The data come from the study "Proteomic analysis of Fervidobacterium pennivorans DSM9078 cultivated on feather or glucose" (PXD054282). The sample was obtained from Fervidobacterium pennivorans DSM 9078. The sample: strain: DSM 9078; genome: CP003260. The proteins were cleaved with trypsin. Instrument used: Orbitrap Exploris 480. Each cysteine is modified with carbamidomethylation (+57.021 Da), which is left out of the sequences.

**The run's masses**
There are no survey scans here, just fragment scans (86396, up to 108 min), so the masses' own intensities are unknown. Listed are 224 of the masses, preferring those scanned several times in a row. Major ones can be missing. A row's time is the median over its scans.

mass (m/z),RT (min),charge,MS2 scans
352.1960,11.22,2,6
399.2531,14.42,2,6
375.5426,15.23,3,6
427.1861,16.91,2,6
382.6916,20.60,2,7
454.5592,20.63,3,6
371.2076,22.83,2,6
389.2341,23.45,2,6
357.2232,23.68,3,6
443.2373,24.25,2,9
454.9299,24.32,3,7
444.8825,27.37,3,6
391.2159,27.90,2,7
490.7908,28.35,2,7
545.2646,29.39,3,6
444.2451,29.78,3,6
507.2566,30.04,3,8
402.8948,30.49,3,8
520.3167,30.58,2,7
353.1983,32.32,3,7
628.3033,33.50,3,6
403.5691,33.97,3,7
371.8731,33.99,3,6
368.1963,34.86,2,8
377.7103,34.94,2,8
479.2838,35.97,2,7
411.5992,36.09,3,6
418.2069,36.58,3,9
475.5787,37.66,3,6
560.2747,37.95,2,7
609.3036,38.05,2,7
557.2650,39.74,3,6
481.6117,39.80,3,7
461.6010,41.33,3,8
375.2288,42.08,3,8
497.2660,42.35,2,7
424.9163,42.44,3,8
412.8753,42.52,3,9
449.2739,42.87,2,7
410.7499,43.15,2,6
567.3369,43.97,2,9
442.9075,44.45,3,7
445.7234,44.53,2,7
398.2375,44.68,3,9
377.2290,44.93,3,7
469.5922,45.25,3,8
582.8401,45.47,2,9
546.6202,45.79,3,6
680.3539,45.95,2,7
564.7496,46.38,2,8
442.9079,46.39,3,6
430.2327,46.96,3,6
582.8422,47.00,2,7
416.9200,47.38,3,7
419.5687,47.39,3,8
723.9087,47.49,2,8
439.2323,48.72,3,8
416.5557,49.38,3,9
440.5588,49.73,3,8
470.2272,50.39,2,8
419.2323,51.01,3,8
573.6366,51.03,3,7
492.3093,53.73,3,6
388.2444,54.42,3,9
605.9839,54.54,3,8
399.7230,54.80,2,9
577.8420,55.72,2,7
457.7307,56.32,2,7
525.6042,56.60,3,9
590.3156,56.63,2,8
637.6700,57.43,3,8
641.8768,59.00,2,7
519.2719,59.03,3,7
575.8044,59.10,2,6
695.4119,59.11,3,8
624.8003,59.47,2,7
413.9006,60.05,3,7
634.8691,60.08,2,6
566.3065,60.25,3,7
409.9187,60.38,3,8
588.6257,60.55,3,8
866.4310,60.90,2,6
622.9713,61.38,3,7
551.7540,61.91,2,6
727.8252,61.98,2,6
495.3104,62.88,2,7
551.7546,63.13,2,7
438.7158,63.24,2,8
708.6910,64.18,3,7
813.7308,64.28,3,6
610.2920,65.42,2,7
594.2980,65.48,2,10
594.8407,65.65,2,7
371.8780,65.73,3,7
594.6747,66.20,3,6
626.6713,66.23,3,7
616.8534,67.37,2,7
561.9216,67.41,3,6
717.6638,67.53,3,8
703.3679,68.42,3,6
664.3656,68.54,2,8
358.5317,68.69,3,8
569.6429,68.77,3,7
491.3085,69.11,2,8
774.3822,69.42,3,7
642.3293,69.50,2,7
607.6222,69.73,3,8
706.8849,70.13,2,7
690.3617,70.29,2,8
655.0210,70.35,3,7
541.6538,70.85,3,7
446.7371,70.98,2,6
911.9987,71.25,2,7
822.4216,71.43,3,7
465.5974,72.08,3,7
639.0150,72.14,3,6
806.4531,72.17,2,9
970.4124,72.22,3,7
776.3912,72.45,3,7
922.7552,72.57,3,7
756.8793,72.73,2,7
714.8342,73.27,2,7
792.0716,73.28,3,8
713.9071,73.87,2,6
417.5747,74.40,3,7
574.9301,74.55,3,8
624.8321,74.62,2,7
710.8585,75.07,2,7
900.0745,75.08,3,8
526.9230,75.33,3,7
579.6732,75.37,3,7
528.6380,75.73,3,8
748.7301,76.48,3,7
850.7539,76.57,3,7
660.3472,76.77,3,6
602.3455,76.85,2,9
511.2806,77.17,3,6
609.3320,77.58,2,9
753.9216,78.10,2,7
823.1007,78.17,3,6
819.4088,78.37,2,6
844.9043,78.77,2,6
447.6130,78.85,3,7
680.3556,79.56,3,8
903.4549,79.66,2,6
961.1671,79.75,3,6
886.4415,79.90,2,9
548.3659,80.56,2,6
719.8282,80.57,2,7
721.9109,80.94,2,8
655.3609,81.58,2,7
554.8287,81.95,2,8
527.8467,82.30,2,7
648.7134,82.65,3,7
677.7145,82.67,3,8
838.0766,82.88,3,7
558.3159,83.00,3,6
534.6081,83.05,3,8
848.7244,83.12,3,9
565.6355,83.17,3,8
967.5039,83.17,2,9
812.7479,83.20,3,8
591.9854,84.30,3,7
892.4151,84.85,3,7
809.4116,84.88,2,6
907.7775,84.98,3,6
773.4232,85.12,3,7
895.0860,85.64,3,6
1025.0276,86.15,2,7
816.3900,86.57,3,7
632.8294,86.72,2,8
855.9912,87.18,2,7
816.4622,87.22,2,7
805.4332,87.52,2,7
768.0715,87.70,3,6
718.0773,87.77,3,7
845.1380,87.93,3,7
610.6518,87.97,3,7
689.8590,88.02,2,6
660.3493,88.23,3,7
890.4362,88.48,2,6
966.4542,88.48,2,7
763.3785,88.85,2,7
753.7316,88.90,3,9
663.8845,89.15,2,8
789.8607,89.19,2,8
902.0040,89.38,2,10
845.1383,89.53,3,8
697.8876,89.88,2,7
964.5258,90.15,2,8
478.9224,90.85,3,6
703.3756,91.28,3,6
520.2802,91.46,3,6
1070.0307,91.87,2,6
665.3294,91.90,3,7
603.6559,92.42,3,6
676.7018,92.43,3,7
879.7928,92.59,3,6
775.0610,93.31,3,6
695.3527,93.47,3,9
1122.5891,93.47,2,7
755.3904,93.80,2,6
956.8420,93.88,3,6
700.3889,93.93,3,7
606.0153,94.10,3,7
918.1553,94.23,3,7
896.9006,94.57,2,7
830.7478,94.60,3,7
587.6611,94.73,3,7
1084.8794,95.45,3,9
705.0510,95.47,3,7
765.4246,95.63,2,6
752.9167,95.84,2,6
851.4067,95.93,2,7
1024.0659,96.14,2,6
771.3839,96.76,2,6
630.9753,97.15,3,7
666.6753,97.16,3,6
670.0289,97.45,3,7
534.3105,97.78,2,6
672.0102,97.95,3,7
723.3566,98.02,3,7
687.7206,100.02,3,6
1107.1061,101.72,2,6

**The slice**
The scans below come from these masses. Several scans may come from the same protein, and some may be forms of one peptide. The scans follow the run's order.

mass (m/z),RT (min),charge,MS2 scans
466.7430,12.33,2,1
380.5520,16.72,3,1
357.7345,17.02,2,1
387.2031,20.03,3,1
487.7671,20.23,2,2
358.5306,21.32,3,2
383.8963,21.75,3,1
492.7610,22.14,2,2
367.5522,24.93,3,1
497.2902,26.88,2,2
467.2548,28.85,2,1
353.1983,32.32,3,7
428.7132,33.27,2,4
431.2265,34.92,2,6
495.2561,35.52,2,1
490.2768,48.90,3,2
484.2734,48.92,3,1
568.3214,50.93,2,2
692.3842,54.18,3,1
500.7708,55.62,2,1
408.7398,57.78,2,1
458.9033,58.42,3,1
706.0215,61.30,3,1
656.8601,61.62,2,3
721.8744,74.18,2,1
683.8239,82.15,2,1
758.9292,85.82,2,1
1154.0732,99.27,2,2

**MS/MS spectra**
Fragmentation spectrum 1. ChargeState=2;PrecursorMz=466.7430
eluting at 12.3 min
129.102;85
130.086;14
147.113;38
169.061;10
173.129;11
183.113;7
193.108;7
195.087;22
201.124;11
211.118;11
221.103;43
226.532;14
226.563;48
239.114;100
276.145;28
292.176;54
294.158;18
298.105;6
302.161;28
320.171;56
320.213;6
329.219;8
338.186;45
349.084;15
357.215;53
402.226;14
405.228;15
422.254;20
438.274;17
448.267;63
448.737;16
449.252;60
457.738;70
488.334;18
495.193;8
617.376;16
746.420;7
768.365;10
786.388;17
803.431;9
Peptide: EGEEGRKK 98%
Explained peaks:
mz,ion
129.10,y1-H2O
130.09,y1-NH3
147.11,y1
169.06,b2-H2O
298.11,b3-H2O
402.23,y7++
457.74,precursor-H2O++
488.33,y4
617.38,y5
746.42,y6
768.37,b7-H2O
786.39,b7

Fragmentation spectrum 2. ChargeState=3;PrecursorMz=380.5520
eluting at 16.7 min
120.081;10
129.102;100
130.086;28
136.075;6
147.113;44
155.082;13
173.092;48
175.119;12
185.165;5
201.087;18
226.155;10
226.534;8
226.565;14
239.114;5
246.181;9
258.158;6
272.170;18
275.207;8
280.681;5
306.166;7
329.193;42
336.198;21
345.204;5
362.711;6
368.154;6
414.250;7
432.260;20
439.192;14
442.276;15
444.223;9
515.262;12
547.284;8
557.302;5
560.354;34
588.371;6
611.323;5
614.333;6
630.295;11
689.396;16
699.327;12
Peptide: THEAIEAIKK 99%
Explained peaks:
mz,ion
129.10,y1-H2O
130.09,y1-NH3
147.11,y1
239.11,b2
275.21,y2
368.15,b3
439.19,b4
588.37,y5

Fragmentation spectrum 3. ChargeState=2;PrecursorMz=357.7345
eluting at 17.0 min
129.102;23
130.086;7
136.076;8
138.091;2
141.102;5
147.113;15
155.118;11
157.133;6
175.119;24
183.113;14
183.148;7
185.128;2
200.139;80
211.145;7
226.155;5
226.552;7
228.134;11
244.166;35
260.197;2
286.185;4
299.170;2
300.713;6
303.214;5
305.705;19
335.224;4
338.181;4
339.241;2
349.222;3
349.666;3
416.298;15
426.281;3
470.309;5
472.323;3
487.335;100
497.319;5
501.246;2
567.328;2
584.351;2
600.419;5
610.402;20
Peptide: GGIARIK 99%
Explained peaks:
mz,ion
129.10,y1-H2O
130.09,y1-NH3
147.11,y1
157.13,int(IA-CO)
185.13,int(IA)
200.14,a3
228.13,b3
260.20,y2
299.17,b4
300.71,y5++
349.22,precursor-NH3++
416.30,y3
470.31,y4-NH3
487.34,y4
600.42,y5

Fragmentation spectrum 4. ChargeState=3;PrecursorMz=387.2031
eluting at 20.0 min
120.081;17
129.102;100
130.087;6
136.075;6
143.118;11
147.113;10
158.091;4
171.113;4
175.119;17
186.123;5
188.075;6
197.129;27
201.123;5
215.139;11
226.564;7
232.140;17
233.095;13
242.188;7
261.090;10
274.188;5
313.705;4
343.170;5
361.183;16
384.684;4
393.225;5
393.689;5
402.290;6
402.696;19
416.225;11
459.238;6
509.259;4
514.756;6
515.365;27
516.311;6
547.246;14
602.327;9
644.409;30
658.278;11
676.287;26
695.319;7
Peptide: ELLKEGEEGR 99%
Explained peaks:
mz,ion
158.09,y1-NH3
175.12,y1
215.14,a2
232.14,y2
343.17,y3-H2O
361.18,y3
393.69,y7-H2O++
402.70,y7++
459.24,y8++
547.25,y5
658.28,y6-H2O
676.29,y6

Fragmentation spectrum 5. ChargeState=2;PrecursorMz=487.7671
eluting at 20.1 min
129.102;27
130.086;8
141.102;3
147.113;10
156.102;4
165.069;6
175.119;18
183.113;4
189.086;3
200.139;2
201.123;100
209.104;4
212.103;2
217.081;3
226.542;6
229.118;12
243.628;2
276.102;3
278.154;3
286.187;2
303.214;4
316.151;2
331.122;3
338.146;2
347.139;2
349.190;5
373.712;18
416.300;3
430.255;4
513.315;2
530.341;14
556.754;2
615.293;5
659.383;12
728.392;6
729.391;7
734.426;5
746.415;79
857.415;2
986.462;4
Peptide: DISENIKR 99%
Explained peaks:
mz,ion
175.12,y1
189.09,int(SE-CO)
201.12,a2
217.08,int(SE)
229.12,b2
286.19,y2-NH3
303.21,y2
316.15,b3
331.12,int(SEN)
373.71,y6++
416.30,y3
430.26,y7++
513.32,y4-NH3
530.34,y4
659.38,y5
729.39,y6-NH3
746.42,y6

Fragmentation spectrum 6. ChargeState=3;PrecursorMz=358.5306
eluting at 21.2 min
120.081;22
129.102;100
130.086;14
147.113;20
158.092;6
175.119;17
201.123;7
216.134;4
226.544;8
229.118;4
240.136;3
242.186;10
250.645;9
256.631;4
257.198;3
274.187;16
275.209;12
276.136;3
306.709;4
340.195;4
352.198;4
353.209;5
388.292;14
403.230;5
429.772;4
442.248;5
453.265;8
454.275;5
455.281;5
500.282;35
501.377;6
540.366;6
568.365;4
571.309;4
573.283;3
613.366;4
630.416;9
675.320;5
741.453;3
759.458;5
Peptide: NAM[+15.9949]KIPEVR 99%
Explained peaks:
mz,ion
158.09,a2
175.12,y1
250.65,y4++
274.19,y2
403.23,y3
500.28,y4
613.37,y5

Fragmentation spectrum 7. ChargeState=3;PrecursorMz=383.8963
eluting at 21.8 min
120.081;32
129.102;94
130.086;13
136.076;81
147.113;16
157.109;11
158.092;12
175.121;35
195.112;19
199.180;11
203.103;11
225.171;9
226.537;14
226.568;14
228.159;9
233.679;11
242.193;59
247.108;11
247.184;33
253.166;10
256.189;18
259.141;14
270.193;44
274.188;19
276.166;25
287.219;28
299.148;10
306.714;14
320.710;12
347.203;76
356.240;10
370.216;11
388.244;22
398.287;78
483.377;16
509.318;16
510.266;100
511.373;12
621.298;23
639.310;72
Peptide: RIKIEYATR 99%
Explained peaks:
mz,ion
136.08,immonium Y
157.11,y1-H2O
158.09,y1-NH3
175.12,y1
247.18,b4-H2O++
253.17,b2-NH3
256.19,b4++
259.14,y2-NH3
270.19,b2
276.17,y2
320.71,b5++
347.20,y3
398.29,b3
483.38,a4
510.27,y4
511.37,b4
621.30,y5-H2O
639.31,y5

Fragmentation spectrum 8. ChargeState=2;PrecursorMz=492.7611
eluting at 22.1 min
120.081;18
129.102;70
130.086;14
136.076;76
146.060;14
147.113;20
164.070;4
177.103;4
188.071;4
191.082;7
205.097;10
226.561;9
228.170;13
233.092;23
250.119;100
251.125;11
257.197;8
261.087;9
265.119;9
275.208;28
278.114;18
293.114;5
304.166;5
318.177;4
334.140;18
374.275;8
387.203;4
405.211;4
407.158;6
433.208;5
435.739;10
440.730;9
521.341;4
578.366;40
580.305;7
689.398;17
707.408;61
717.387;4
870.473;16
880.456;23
Peptide: NYEGFVKK 99%
Explained peaks:
mz,ion
120.08,immonium F
129.10,y1-H2O
130.09,y1-NH3
136.08,immonium Y
147.11,y1
177.10,int(GF-CO)
205.10,int(GF)
228.17,int(VK)
250.12,a2
257.20,y2-H2O
261.09,b2-NH3
265.12,int(YE-CO)
275.21,y2
278.11,b2
293.11,int(YE)
304.17,int(GFV)
334.14,int(EGF)
374.28,y3
407.16,b3
433.21,int(EGFV)
435.74,y7++
521.34,y4
578.37,y5
689.40,y6-H2O
707.41,y6
870.47,y7

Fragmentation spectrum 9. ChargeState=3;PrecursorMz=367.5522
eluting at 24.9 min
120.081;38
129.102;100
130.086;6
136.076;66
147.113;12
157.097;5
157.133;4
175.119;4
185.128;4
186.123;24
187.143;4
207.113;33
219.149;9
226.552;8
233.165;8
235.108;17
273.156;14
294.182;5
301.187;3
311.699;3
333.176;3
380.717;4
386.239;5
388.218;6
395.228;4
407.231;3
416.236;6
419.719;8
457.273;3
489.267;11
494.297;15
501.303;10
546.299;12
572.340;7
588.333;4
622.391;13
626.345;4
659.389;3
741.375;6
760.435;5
Peptide: GVIATIGKGER 99%
Explained peaks:
mz,ion
129.10,a2
157.10,b2
175.12,y1
380.72,y7++
407.23,y8-H2O++
416.24,y8++
546.30,y5
659.39,y6
760.44,y7

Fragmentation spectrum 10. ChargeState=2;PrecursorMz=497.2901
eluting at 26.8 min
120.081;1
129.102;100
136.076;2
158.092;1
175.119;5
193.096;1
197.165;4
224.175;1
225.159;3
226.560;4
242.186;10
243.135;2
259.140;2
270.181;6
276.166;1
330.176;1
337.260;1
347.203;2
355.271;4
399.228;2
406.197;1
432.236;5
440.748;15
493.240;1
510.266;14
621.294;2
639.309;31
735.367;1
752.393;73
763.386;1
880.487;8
Compared with scan 7, the neutral mass is about 156.10 Da lighter. Shared peaks include scan 7's y1, y2, y3, y4 and y5. Moved by the same mass: that scan's b3 to 242.19 (b2 here), b4 to 355.27 (b3 here).
Peptide: IKIEYATR 99%
Explained peaks:
mz,ion
136.08,immonium Y
158.09,y1-NH3
175.12,y1
224.18,b2-H2O
225.16,b2-NH3
242.19,b2
243.14,int(IE)
259.14,y2-NH3
276.17,y2
330.18,y3-NH3
337.26,b3-H2O
347.20,y3
355.27,b3
406.20,int(IEY)
432.24,y7-NH3++
440.75,y7++
493.24,y4-NH3
510.27,y4
621.29,y5-H2O
639.31,y5
735.37,y6-NH3
752.39,y6
880.49,y7

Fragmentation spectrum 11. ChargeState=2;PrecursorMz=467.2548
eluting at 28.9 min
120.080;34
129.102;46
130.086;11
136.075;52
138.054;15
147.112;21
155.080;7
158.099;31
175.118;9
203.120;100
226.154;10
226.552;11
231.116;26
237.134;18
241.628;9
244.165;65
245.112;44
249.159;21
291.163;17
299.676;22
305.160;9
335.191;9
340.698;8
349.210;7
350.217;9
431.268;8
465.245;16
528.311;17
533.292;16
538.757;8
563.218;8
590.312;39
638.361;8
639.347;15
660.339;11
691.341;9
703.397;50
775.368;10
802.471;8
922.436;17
Peptide: MVIGPTTSK 90%
Explained peaks:
mz,ion
129.10,y1-H2O
130.09,y1-NH3
147.11,y1
203.12,a2
231.12,b2
335.19,y3
533.29,y5
590.31,y6
703.40,y7
802.47,y8

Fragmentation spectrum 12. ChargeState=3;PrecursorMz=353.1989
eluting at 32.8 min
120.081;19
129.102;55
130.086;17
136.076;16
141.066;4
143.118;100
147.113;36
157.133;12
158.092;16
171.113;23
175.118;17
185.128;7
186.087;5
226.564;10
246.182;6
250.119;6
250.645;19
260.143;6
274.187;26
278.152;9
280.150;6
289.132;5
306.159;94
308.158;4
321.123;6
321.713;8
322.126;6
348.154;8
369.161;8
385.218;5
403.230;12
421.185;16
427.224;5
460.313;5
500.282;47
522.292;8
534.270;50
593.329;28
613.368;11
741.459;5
Against scan 6, this peptide measures about 16.00 Da lighter. The peaks in common include that scan's y1, y2, y3, y4, y4++ and y5.
Peptide: NAMKIPEVR 99%
Explained peaks:
mz,ion
158.09,a2
175.12,y1
186.09,b2
250.65,y4++
274.19,y2
289.13,a3
385.22,y3-H2O
403.23,y3
500.28,y4
613.37,y5
741.46,y6

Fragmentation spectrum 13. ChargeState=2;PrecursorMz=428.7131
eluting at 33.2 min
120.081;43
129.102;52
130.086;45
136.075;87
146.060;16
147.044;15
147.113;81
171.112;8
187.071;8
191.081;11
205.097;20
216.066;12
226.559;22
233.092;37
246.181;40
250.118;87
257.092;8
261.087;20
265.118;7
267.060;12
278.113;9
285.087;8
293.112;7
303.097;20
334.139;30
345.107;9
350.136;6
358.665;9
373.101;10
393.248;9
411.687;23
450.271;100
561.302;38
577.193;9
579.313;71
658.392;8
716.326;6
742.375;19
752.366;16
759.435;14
Relative to scan 8, the neutral mass is about 128.10 Da lighter. Recurring here: scan 8's b2 and y1. Moved by the same mass: scan 8's y3 to 246.18 (y2 here), y4 to 393.25 (y3 here), y5 to 450.27 (y4 here), y6 to 579.31 (y5 here), y7 to 742.38 (y6 here).
Peptide: NYEGFVK 99%
Explained peaks:
mz,ion
120.08,immonium F
129.10,y1-H2O
130.09,y1-NH3
136.08,immonium Y
147.11,y1
187.07,int(EG)
205.10,int(GF)
246.18,y2
250.12,a2
261.09,b2-NH3
265.12,int(YE-CO)
278.11,b2
293.11,int(YE)
334.14,int(EGF)
350.14,int(YEG)
393.25,y3
450.27,y4
561.30,y5-H2O
579.31,y5
742.38,y6

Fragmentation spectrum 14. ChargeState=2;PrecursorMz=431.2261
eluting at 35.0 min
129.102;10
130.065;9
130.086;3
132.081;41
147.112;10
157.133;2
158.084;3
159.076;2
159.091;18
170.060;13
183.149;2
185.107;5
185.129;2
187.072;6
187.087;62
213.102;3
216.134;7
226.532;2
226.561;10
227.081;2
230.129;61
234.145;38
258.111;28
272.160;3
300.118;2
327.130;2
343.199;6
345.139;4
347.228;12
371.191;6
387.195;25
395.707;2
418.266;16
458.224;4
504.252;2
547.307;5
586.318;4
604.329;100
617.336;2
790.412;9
Peptide: AWGEALSK 99%
Explained peaks:
mz,ion
129.10,y1-H2O
130.09,y1-NH3
147.11,y1
157.13,int(AL-CO)
159.08,int(GE-CO)
159.09,immonium W
185.13,int(AL)
187.07,int(GE)
216.13,y2-H2O
230.13,a2
234.15,y2
272.16,int(ALS)
347.23,y3
371.19,int(GEAL)
387.20,y7-NH3++
395.71,y7++
418.27,y4
547.31,y5
586.32,y6-H2O
604.33,y6
790.41,y7

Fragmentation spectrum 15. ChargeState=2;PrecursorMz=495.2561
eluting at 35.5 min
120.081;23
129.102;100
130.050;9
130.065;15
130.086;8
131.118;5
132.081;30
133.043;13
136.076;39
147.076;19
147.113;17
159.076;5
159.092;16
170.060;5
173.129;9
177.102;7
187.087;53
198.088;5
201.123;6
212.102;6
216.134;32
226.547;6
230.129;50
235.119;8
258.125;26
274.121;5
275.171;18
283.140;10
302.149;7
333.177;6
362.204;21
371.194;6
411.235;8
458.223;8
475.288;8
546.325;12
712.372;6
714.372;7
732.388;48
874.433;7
Compared with scan 14, the neutral mass is about 128.06 Da heavier. Moved by the same mass: scan 14's y1 to 275.17 (y2 here), y2 to 362.20 (y3 here), y3 to 475.29 (y4 here), y4 to 546.33 (y5 here), y6 to 732.39 (y7 here).
Peptide: AWGEALSKQ 99%
Explained peaks:
mz,ion
130.05,y1-NH3
147.08,y1
159.09,immonium W
230.13,a2
258.13,b2
275.17,y2
362.20,y3
371.19,int(GEAL)
475.29,y4
546.33,y5
714.37,y7-H2O
732.39,y7

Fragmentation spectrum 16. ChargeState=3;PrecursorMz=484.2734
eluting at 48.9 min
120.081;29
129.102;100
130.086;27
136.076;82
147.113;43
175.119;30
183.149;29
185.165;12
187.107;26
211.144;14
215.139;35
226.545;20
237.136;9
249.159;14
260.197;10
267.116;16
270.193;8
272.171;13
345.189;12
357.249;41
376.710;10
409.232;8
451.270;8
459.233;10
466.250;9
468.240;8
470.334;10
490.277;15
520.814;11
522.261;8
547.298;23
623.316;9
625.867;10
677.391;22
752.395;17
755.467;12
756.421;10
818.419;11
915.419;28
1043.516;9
Peptide: RIYGGT[-18.0106]STYLPIK 35%; alternatively RIYGGTST[-18.0106]YLPIK 35%; alternatively RIYGGTS[-18.0106]TYLPIK 20%
Explained peaks for the first candidate:
mz,ion
129.10,y1-H2O
130.09,y1-NH3
136.08,immonium Y
147.11,y1
260.20,y2
270.19,b2
357.25,y3
470.33,y4
490.28,b4
547.30,b5
818.42,b8

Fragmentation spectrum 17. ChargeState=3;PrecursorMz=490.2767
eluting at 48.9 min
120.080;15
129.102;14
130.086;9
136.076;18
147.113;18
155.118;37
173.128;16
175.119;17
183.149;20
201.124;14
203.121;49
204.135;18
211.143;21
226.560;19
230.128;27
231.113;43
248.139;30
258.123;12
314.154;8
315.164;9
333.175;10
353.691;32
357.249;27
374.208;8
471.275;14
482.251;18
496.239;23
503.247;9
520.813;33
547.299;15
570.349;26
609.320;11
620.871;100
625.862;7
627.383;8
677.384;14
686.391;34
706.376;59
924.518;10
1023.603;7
Peptide: RIYGGTSTYLPIK 90%
Explained peaks:
mz,ion
129.10,y1-H2O
130.09,y1-NH3
136.08,immonium Y
147.11,y1
357.25,y3
547.30,b5
Apparently also in the isolation window: QFPLYEGK (2+, m/z 491.26): y2 204.14, y3 333.18, y4 496.24, y5 609.32, y6 706.38

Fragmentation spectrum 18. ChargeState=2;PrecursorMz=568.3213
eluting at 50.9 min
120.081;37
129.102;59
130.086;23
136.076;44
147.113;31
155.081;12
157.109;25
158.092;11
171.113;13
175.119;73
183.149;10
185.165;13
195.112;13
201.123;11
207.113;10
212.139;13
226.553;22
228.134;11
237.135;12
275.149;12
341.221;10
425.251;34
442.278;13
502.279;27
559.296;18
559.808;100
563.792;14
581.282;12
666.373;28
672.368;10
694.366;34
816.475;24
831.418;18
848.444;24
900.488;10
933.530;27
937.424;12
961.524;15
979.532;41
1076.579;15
Peptide: RYGGFIPGIR 99%
Explained peaks:
mz,ion
120.08,immonium F
136.08,immonium Y
155.08,int(PG)
157.11,y1-H2O
158.09,y1-NH3
171.11,int(GI)
175.12,y1
425.25,y4-NH3
442.28,y4
559.81,precursor-NH3++
581.28,b5
666.37,a6
694.37,b6
816.48,y8
831.42,b8-NH3
848.44,b8
933.53,a9
961.52,b9
979.53,y9

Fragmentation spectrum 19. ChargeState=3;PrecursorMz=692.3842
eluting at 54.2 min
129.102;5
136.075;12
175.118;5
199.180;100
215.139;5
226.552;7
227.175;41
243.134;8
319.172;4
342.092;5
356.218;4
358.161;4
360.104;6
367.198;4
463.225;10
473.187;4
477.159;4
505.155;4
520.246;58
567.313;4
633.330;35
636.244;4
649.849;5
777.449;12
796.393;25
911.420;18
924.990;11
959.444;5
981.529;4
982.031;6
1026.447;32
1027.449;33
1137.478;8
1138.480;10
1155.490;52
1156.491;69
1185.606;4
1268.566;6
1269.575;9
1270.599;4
Peptide: IIEEERETGKLPISLYGK 90%
Explained peaks:
mz,ion
129.10,y1-H2O
136.08,immonium Y
199.18,a2
215.14,int(IE-CO)
227.18,b2
243.13,int(IE)
356.22,b3
367.20,y3
567.31,y5
649.85,b11++
777.45,y7
924.99,y16++
981.53,y17++
982.03,y17++ 13C
1185.61,b10
Apparently also in the isolation window: LLEDDYLGGSGSR (2+, m/z 691.33): y1 175.12, y3 319.17, y5 463.23, y6 520.25, y7 633.33, y8 796.39, y9 911.42, y10 1026.45, y11 1155.49, y12 1268.57

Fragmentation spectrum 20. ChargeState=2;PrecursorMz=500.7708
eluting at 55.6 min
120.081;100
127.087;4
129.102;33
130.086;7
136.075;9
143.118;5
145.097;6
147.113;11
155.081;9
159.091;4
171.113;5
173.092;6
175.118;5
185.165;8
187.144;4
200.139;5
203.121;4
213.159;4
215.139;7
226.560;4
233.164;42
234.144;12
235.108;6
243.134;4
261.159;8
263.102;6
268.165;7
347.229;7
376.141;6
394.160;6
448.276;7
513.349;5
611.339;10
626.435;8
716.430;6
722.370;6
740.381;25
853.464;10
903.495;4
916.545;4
Peptide: FLEYTLSK 99%
Explained peaks:
mz,ion
120.08,immonium F
129.10,y1-H2O
130.09,y1-NH3
136.08,immonium Y
147.11,y1
187.14,int(TL-CO)
215.14,int(TL)
233.16,a2
234.14,y2
243.13,int(LE)
261.16,b2
347.23,y3
394.16,int(EYT)
448.28,y4
611.34,y5
722.37,y6-H2O
740.38,y6
853.46,y7

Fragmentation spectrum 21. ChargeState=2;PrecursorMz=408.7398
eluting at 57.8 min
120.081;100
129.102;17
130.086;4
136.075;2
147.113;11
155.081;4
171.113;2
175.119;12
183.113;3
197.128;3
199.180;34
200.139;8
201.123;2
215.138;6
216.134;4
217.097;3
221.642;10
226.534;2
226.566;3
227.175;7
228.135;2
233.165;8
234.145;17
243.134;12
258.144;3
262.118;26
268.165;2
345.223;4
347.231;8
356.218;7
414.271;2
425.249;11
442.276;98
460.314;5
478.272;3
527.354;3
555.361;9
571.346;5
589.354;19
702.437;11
Against scan 18, this peptide measures about 319.16 Da lighter. Shared peaks include scan 18's y1 and y4. Shifted by that mass: scan 18's b5 to 262.12 (b3 here).
Peptide: GGFIPGIR 99%
Explained peaks:
mz,ion
120.08,immonium F
155.08,int(PG)
171.11,int(GI)
175.12,y1
221.64,y4++
262.12,b3
268.17,int(IPG)
345.22,y3
425.25,y4-NH3
442.28,y4
555.36,y5

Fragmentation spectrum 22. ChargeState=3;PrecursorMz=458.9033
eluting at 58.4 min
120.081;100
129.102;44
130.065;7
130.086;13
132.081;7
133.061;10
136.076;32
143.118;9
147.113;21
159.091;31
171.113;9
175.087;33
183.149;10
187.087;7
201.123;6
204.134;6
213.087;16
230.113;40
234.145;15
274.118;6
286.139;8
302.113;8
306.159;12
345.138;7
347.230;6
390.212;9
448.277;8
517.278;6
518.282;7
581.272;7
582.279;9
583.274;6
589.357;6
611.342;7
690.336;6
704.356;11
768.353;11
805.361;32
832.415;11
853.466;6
Relative to scan 20, the neutral mass is about 374.16 Da heavier. The peaks in common include that scan's y1, y2, y3, y4, y5 and y7.
Peptide: MDKFLEYTLSK 99%
Explained peaks:
mz,ion
120.08,immonium F
129.10,y1-H2O
130.09,y1-NH3
136.08,immonium Y
147.11,y1
234.15,y2
347.23,y3
448.28,y4
611.34,y5
853.47,y7

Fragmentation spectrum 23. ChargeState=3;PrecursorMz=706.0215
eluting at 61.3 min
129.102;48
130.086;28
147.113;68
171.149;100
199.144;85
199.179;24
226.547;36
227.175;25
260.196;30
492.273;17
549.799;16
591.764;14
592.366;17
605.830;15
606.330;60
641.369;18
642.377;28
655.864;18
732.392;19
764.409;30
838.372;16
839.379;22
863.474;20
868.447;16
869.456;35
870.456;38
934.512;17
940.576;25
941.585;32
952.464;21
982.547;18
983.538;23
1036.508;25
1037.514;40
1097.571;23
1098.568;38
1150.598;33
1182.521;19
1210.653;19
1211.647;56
Peptide: YRAPYLVAPSGCAAYLSEK 60%
Explained peaks:
mz,ion
129.10,y1-H2O
130.09,y1-NH3
147.11,y1
764.41,b6
863.47,b7
868.45,b16-H2O++
934.51,b8

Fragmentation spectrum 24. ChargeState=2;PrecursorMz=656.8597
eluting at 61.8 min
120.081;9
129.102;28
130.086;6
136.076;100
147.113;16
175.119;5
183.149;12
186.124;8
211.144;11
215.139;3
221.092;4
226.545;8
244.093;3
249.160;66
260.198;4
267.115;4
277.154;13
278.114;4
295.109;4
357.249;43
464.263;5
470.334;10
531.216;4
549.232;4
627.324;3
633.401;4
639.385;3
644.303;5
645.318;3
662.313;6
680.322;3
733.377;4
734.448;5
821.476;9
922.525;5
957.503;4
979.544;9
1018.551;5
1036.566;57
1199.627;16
Peptide: IYGGTSTYLPIK 99%
Explained peaks:
mz,ion
129.10,y1-H2O
130.09,y1-NH3
136.08,immonium Y
147.11,y1
183.15,int(LP-CO)
211.14,int(LP)
221.09,int(YG)
249.16,a2
260.20,y2
277.15,b2
278.11,int(YGG)
357.25,y3
470.33,y4
633.40,y5
662.31,b7-H2O
680.32,b7
734.45,y6
821.48,y7
922.53,y8
979.54,y9
1018.55,y10-H2O
1036.57,y10
1199.63,y11

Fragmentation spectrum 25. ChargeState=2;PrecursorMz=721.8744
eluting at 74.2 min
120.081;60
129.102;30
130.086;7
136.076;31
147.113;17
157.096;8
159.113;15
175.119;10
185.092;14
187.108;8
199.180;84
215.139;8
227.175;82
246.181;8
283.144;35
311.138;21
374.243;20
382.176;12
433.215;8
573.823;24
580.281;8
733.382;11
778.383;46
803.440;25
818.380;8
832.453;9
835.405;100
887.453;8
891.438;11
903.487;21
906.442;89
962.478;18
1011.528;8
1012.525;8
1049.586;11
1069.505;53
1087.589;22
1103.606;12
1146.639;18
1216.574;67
Peptide: IIFYAGPTFSNGR 99%
Explained peaks:
mz,ion
120.08,immonium F
136.08,immonium Y
175.12,y1
199.18,a2
227.18,b2
283.14,int(FY-CO)
311.14,int(FY)
374.24,b3
382.18,int(FYA)
433.22,y4
580.28,y5
778.38,y7
818.38,y8-NH3
835.41,y8
906.44,y9
1069.51,y10
1216.57,y11
Apparently also in the isolation window: ISRFEGLIGNIATNDTVDVK (3+, m/z 721.39): y1 147.11, y2 246.18, b7 803.44, y8 891.44, y9 962.48, b10 1087.59

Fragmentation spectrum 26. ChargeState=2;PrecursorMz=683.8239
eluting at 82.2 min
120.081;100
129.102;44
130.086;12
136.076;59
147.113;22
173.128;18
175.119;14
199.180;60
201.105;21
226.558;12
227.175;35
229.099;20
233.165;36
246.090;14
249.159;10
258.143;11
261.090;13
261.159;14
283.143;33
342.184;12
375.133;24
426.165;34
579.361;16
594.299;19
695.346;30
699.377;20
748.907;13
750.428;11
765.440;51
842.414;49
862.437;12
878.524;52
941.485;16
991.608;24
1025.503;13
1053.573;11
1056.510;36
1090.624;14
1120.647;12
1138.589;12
Peptide: FYDVFTGGAFSR 99%
Explained peaks:
mz,ion
120.08,immonium F
136.08,immonium Y
175.12,y1
283.14,a2
426.17,b3
594.30,y6
695.35,y7
842.41,y8
941.49,y9
1056.51,y10

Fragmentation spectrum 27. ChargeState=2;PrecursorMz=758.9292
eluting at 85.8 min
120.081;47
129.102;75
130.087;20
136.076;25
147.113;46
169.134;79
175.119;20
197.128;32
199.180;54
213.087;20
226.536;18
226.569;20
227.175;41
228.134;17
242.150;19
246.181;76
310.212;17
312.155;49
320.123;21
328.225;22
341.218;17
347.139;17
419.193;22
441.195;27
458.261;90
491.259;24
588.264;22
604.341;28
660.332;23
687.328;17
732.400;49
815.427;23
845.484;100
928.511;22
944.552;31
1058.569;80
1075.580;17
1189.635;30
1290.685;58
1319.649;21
Peptide: ILTMNVLQIASGTR 99%
Explained peaks:
mz,ion
175.12,y1
199.18,a2
227.18,b2
310.21,b3-H2O
328.23,b3
341.22,int(VLQ)
347.14,int(TMN)
491.26,y5
604.34,y6
732.40,y7
845.48,y8
944.55,y9
1189.64,y11
1290.69,y12

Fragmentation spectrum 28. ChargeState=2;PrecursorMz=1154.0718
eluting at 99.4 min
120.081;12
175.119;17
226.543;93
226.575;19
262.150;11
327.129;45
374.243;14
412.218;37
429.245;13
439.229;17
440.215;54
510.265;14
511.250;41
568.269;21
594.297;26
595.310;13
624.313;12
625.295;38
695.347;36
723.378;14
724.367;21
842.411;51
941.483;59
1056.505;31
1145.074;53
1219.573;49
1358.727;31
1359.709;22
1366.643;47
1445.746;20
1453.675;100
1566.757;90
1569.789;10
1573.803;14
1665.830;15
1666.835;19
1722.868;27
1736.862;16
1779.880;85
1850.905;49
Against scan 26, the neutral mass is about 940.50 Da heavier. Recurring here: that scan's y1, y6, y7, y8, y9 and y10.
Peptide: QGTGLAGGVLSFYDVFTGGAFSR 99%
Explained peaks:
mz,ion
120.08,immonium F
175.12,y1
262.15,y2
327.13,b4-NH3
439.23,b5-H2O
440.22,b5-NH3
510.27,b6-H2O
511.25,b6-NH3
568.27,b7-NH3
594.30,y6
624.31,b8-H2O
625.30,b8-NH3
695.35,y7
723.38,b9-H2O
724.37,b9-NH3
842.41,y8
941.48,y9
1056.51,y10
1145.07,precursor-H2O++
1219.57,y11
1453.68,y13
1566.76,y14
1665.83,y15
1666.84,y15 13C
1779.88,y17
1850.91,y18
Apparently also in the isolation window: LLFVVYQSPVGAIWVNEAFR (2+, m/z 1154.63): b3 374.24, y12 1358.73, y13 1445.75, y14 1573.80, y15 1736.86

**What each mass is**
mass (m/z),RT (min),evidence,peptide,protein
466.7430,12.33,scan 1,EGEEGRKK,secY
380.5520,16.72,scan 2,THEAIEAIKK,"Hydro-lyase family enzyme, Fe-S type, tartrate/fumarate subfamily (H9UB59)"
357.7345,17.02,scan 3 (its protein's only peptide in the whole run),GGIARIK,DEAD/DEAH box helicase (A0A7V4KFA4) (rests on one peptide)
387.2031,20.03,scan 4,ELLKEGEEGR,secY
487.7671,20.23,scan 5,DISENIKR,secY
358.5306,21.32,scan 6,NAM[+15.9949]KIPEVR,secY
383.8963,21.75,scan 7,RIKIEYATR,secY
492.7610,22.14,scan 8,NYEGFVKK,secY
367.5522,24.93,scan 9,GVIATIGKGER,"Hydro-lyase family enzyme, Fe-S type, tartrate/fumarate subfamily (H9UB59)"
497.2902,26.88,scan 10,IKIEYATR,secY
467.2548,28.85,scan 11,MVIGPTTSK,"Hydro-lyase family enzyme, Fe-S type, tartrate/fumarate subfamily (H9UB59)"
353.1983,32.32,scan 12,NAMKIPEVR,secY
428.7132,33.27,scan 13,NYEGFVK,secY
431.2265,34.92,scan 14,AWGEALSK,secY
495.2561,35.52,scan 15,AWGEALSKQ,secY
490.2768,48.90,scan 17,RIYGGTSTYLPIK,secY
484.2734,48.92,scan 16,RIYGGT[-18.0106]STYLPIK (site uncertain),secY
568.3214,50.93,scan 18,RYGGFIPGIR,secY
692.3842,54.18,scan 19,IIEEERETGKLPISLYGK,"Hydro-lyase family enzyme, Fe-S type, tartrate/fumarate subfamily (H9UB59)"
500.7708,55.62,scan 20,FLEYTLSK,"Hydro-lyase family enzyme, Fe-S type, tartrate/fumarate subfamily (H9UB59)"
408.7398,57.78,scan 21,GGFIPGIR,secY
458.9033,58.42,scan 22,MDKFLEYTLSK,"Hydro-lyase family enzyme, Fe-S type, tartrate/fumarate subfamily (H9UB59)"
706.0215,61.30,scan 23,YRAPYLVAPSGCAAYLSEK (uncertain),"Hydro-lyase family enzyme, Fe-S type, tartrate/fumarate subfamily (H9UB59), if the peptide is right"
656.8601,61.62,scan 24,IYGGTSTYLPIK,secY
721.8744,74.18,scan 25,IIFYAGPTFSNGR,"Hydro-lyase family enzyme, Fe-S type, tartrate/fumarate subfamily (H9UB59)"
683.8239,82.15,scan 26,FYDVFTGGAFSR,secY
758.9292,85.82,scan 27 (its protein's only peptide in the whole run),ILTMNVLQIASGTR,Prepilin-type N-terminal cleavage/methylation domain-containing protein (H9UCS0) (rests on one peptide)
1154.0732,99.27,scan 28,QGTGLAGGVLSFYDVFTGGAFSR,secY

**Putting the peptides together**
- Scans 1, 4, 5, 6, 7, 8, 10, 12, 13, 14, 15, 16, 17, 18, 21, 24, 26 and 28: 16 peptides of Protein translocase subunit SecY (secY, H9UD77). These scans cover residues 7-15, 43-73, 103-114, 236-244, 249-261, 327-343 and 414-421 of its 428 residues.
- Scans 2, 9, 11, 19, 20, 22 and 25: 7 peptides of Hydro-lyase family enzyme, Fe-S type, tartrate/fumarate subfamily (Ferpe_0623, H9UB59). These scans cover residues 38-77 and 79-110 of its 171 residues. Scan 23 may belong here too.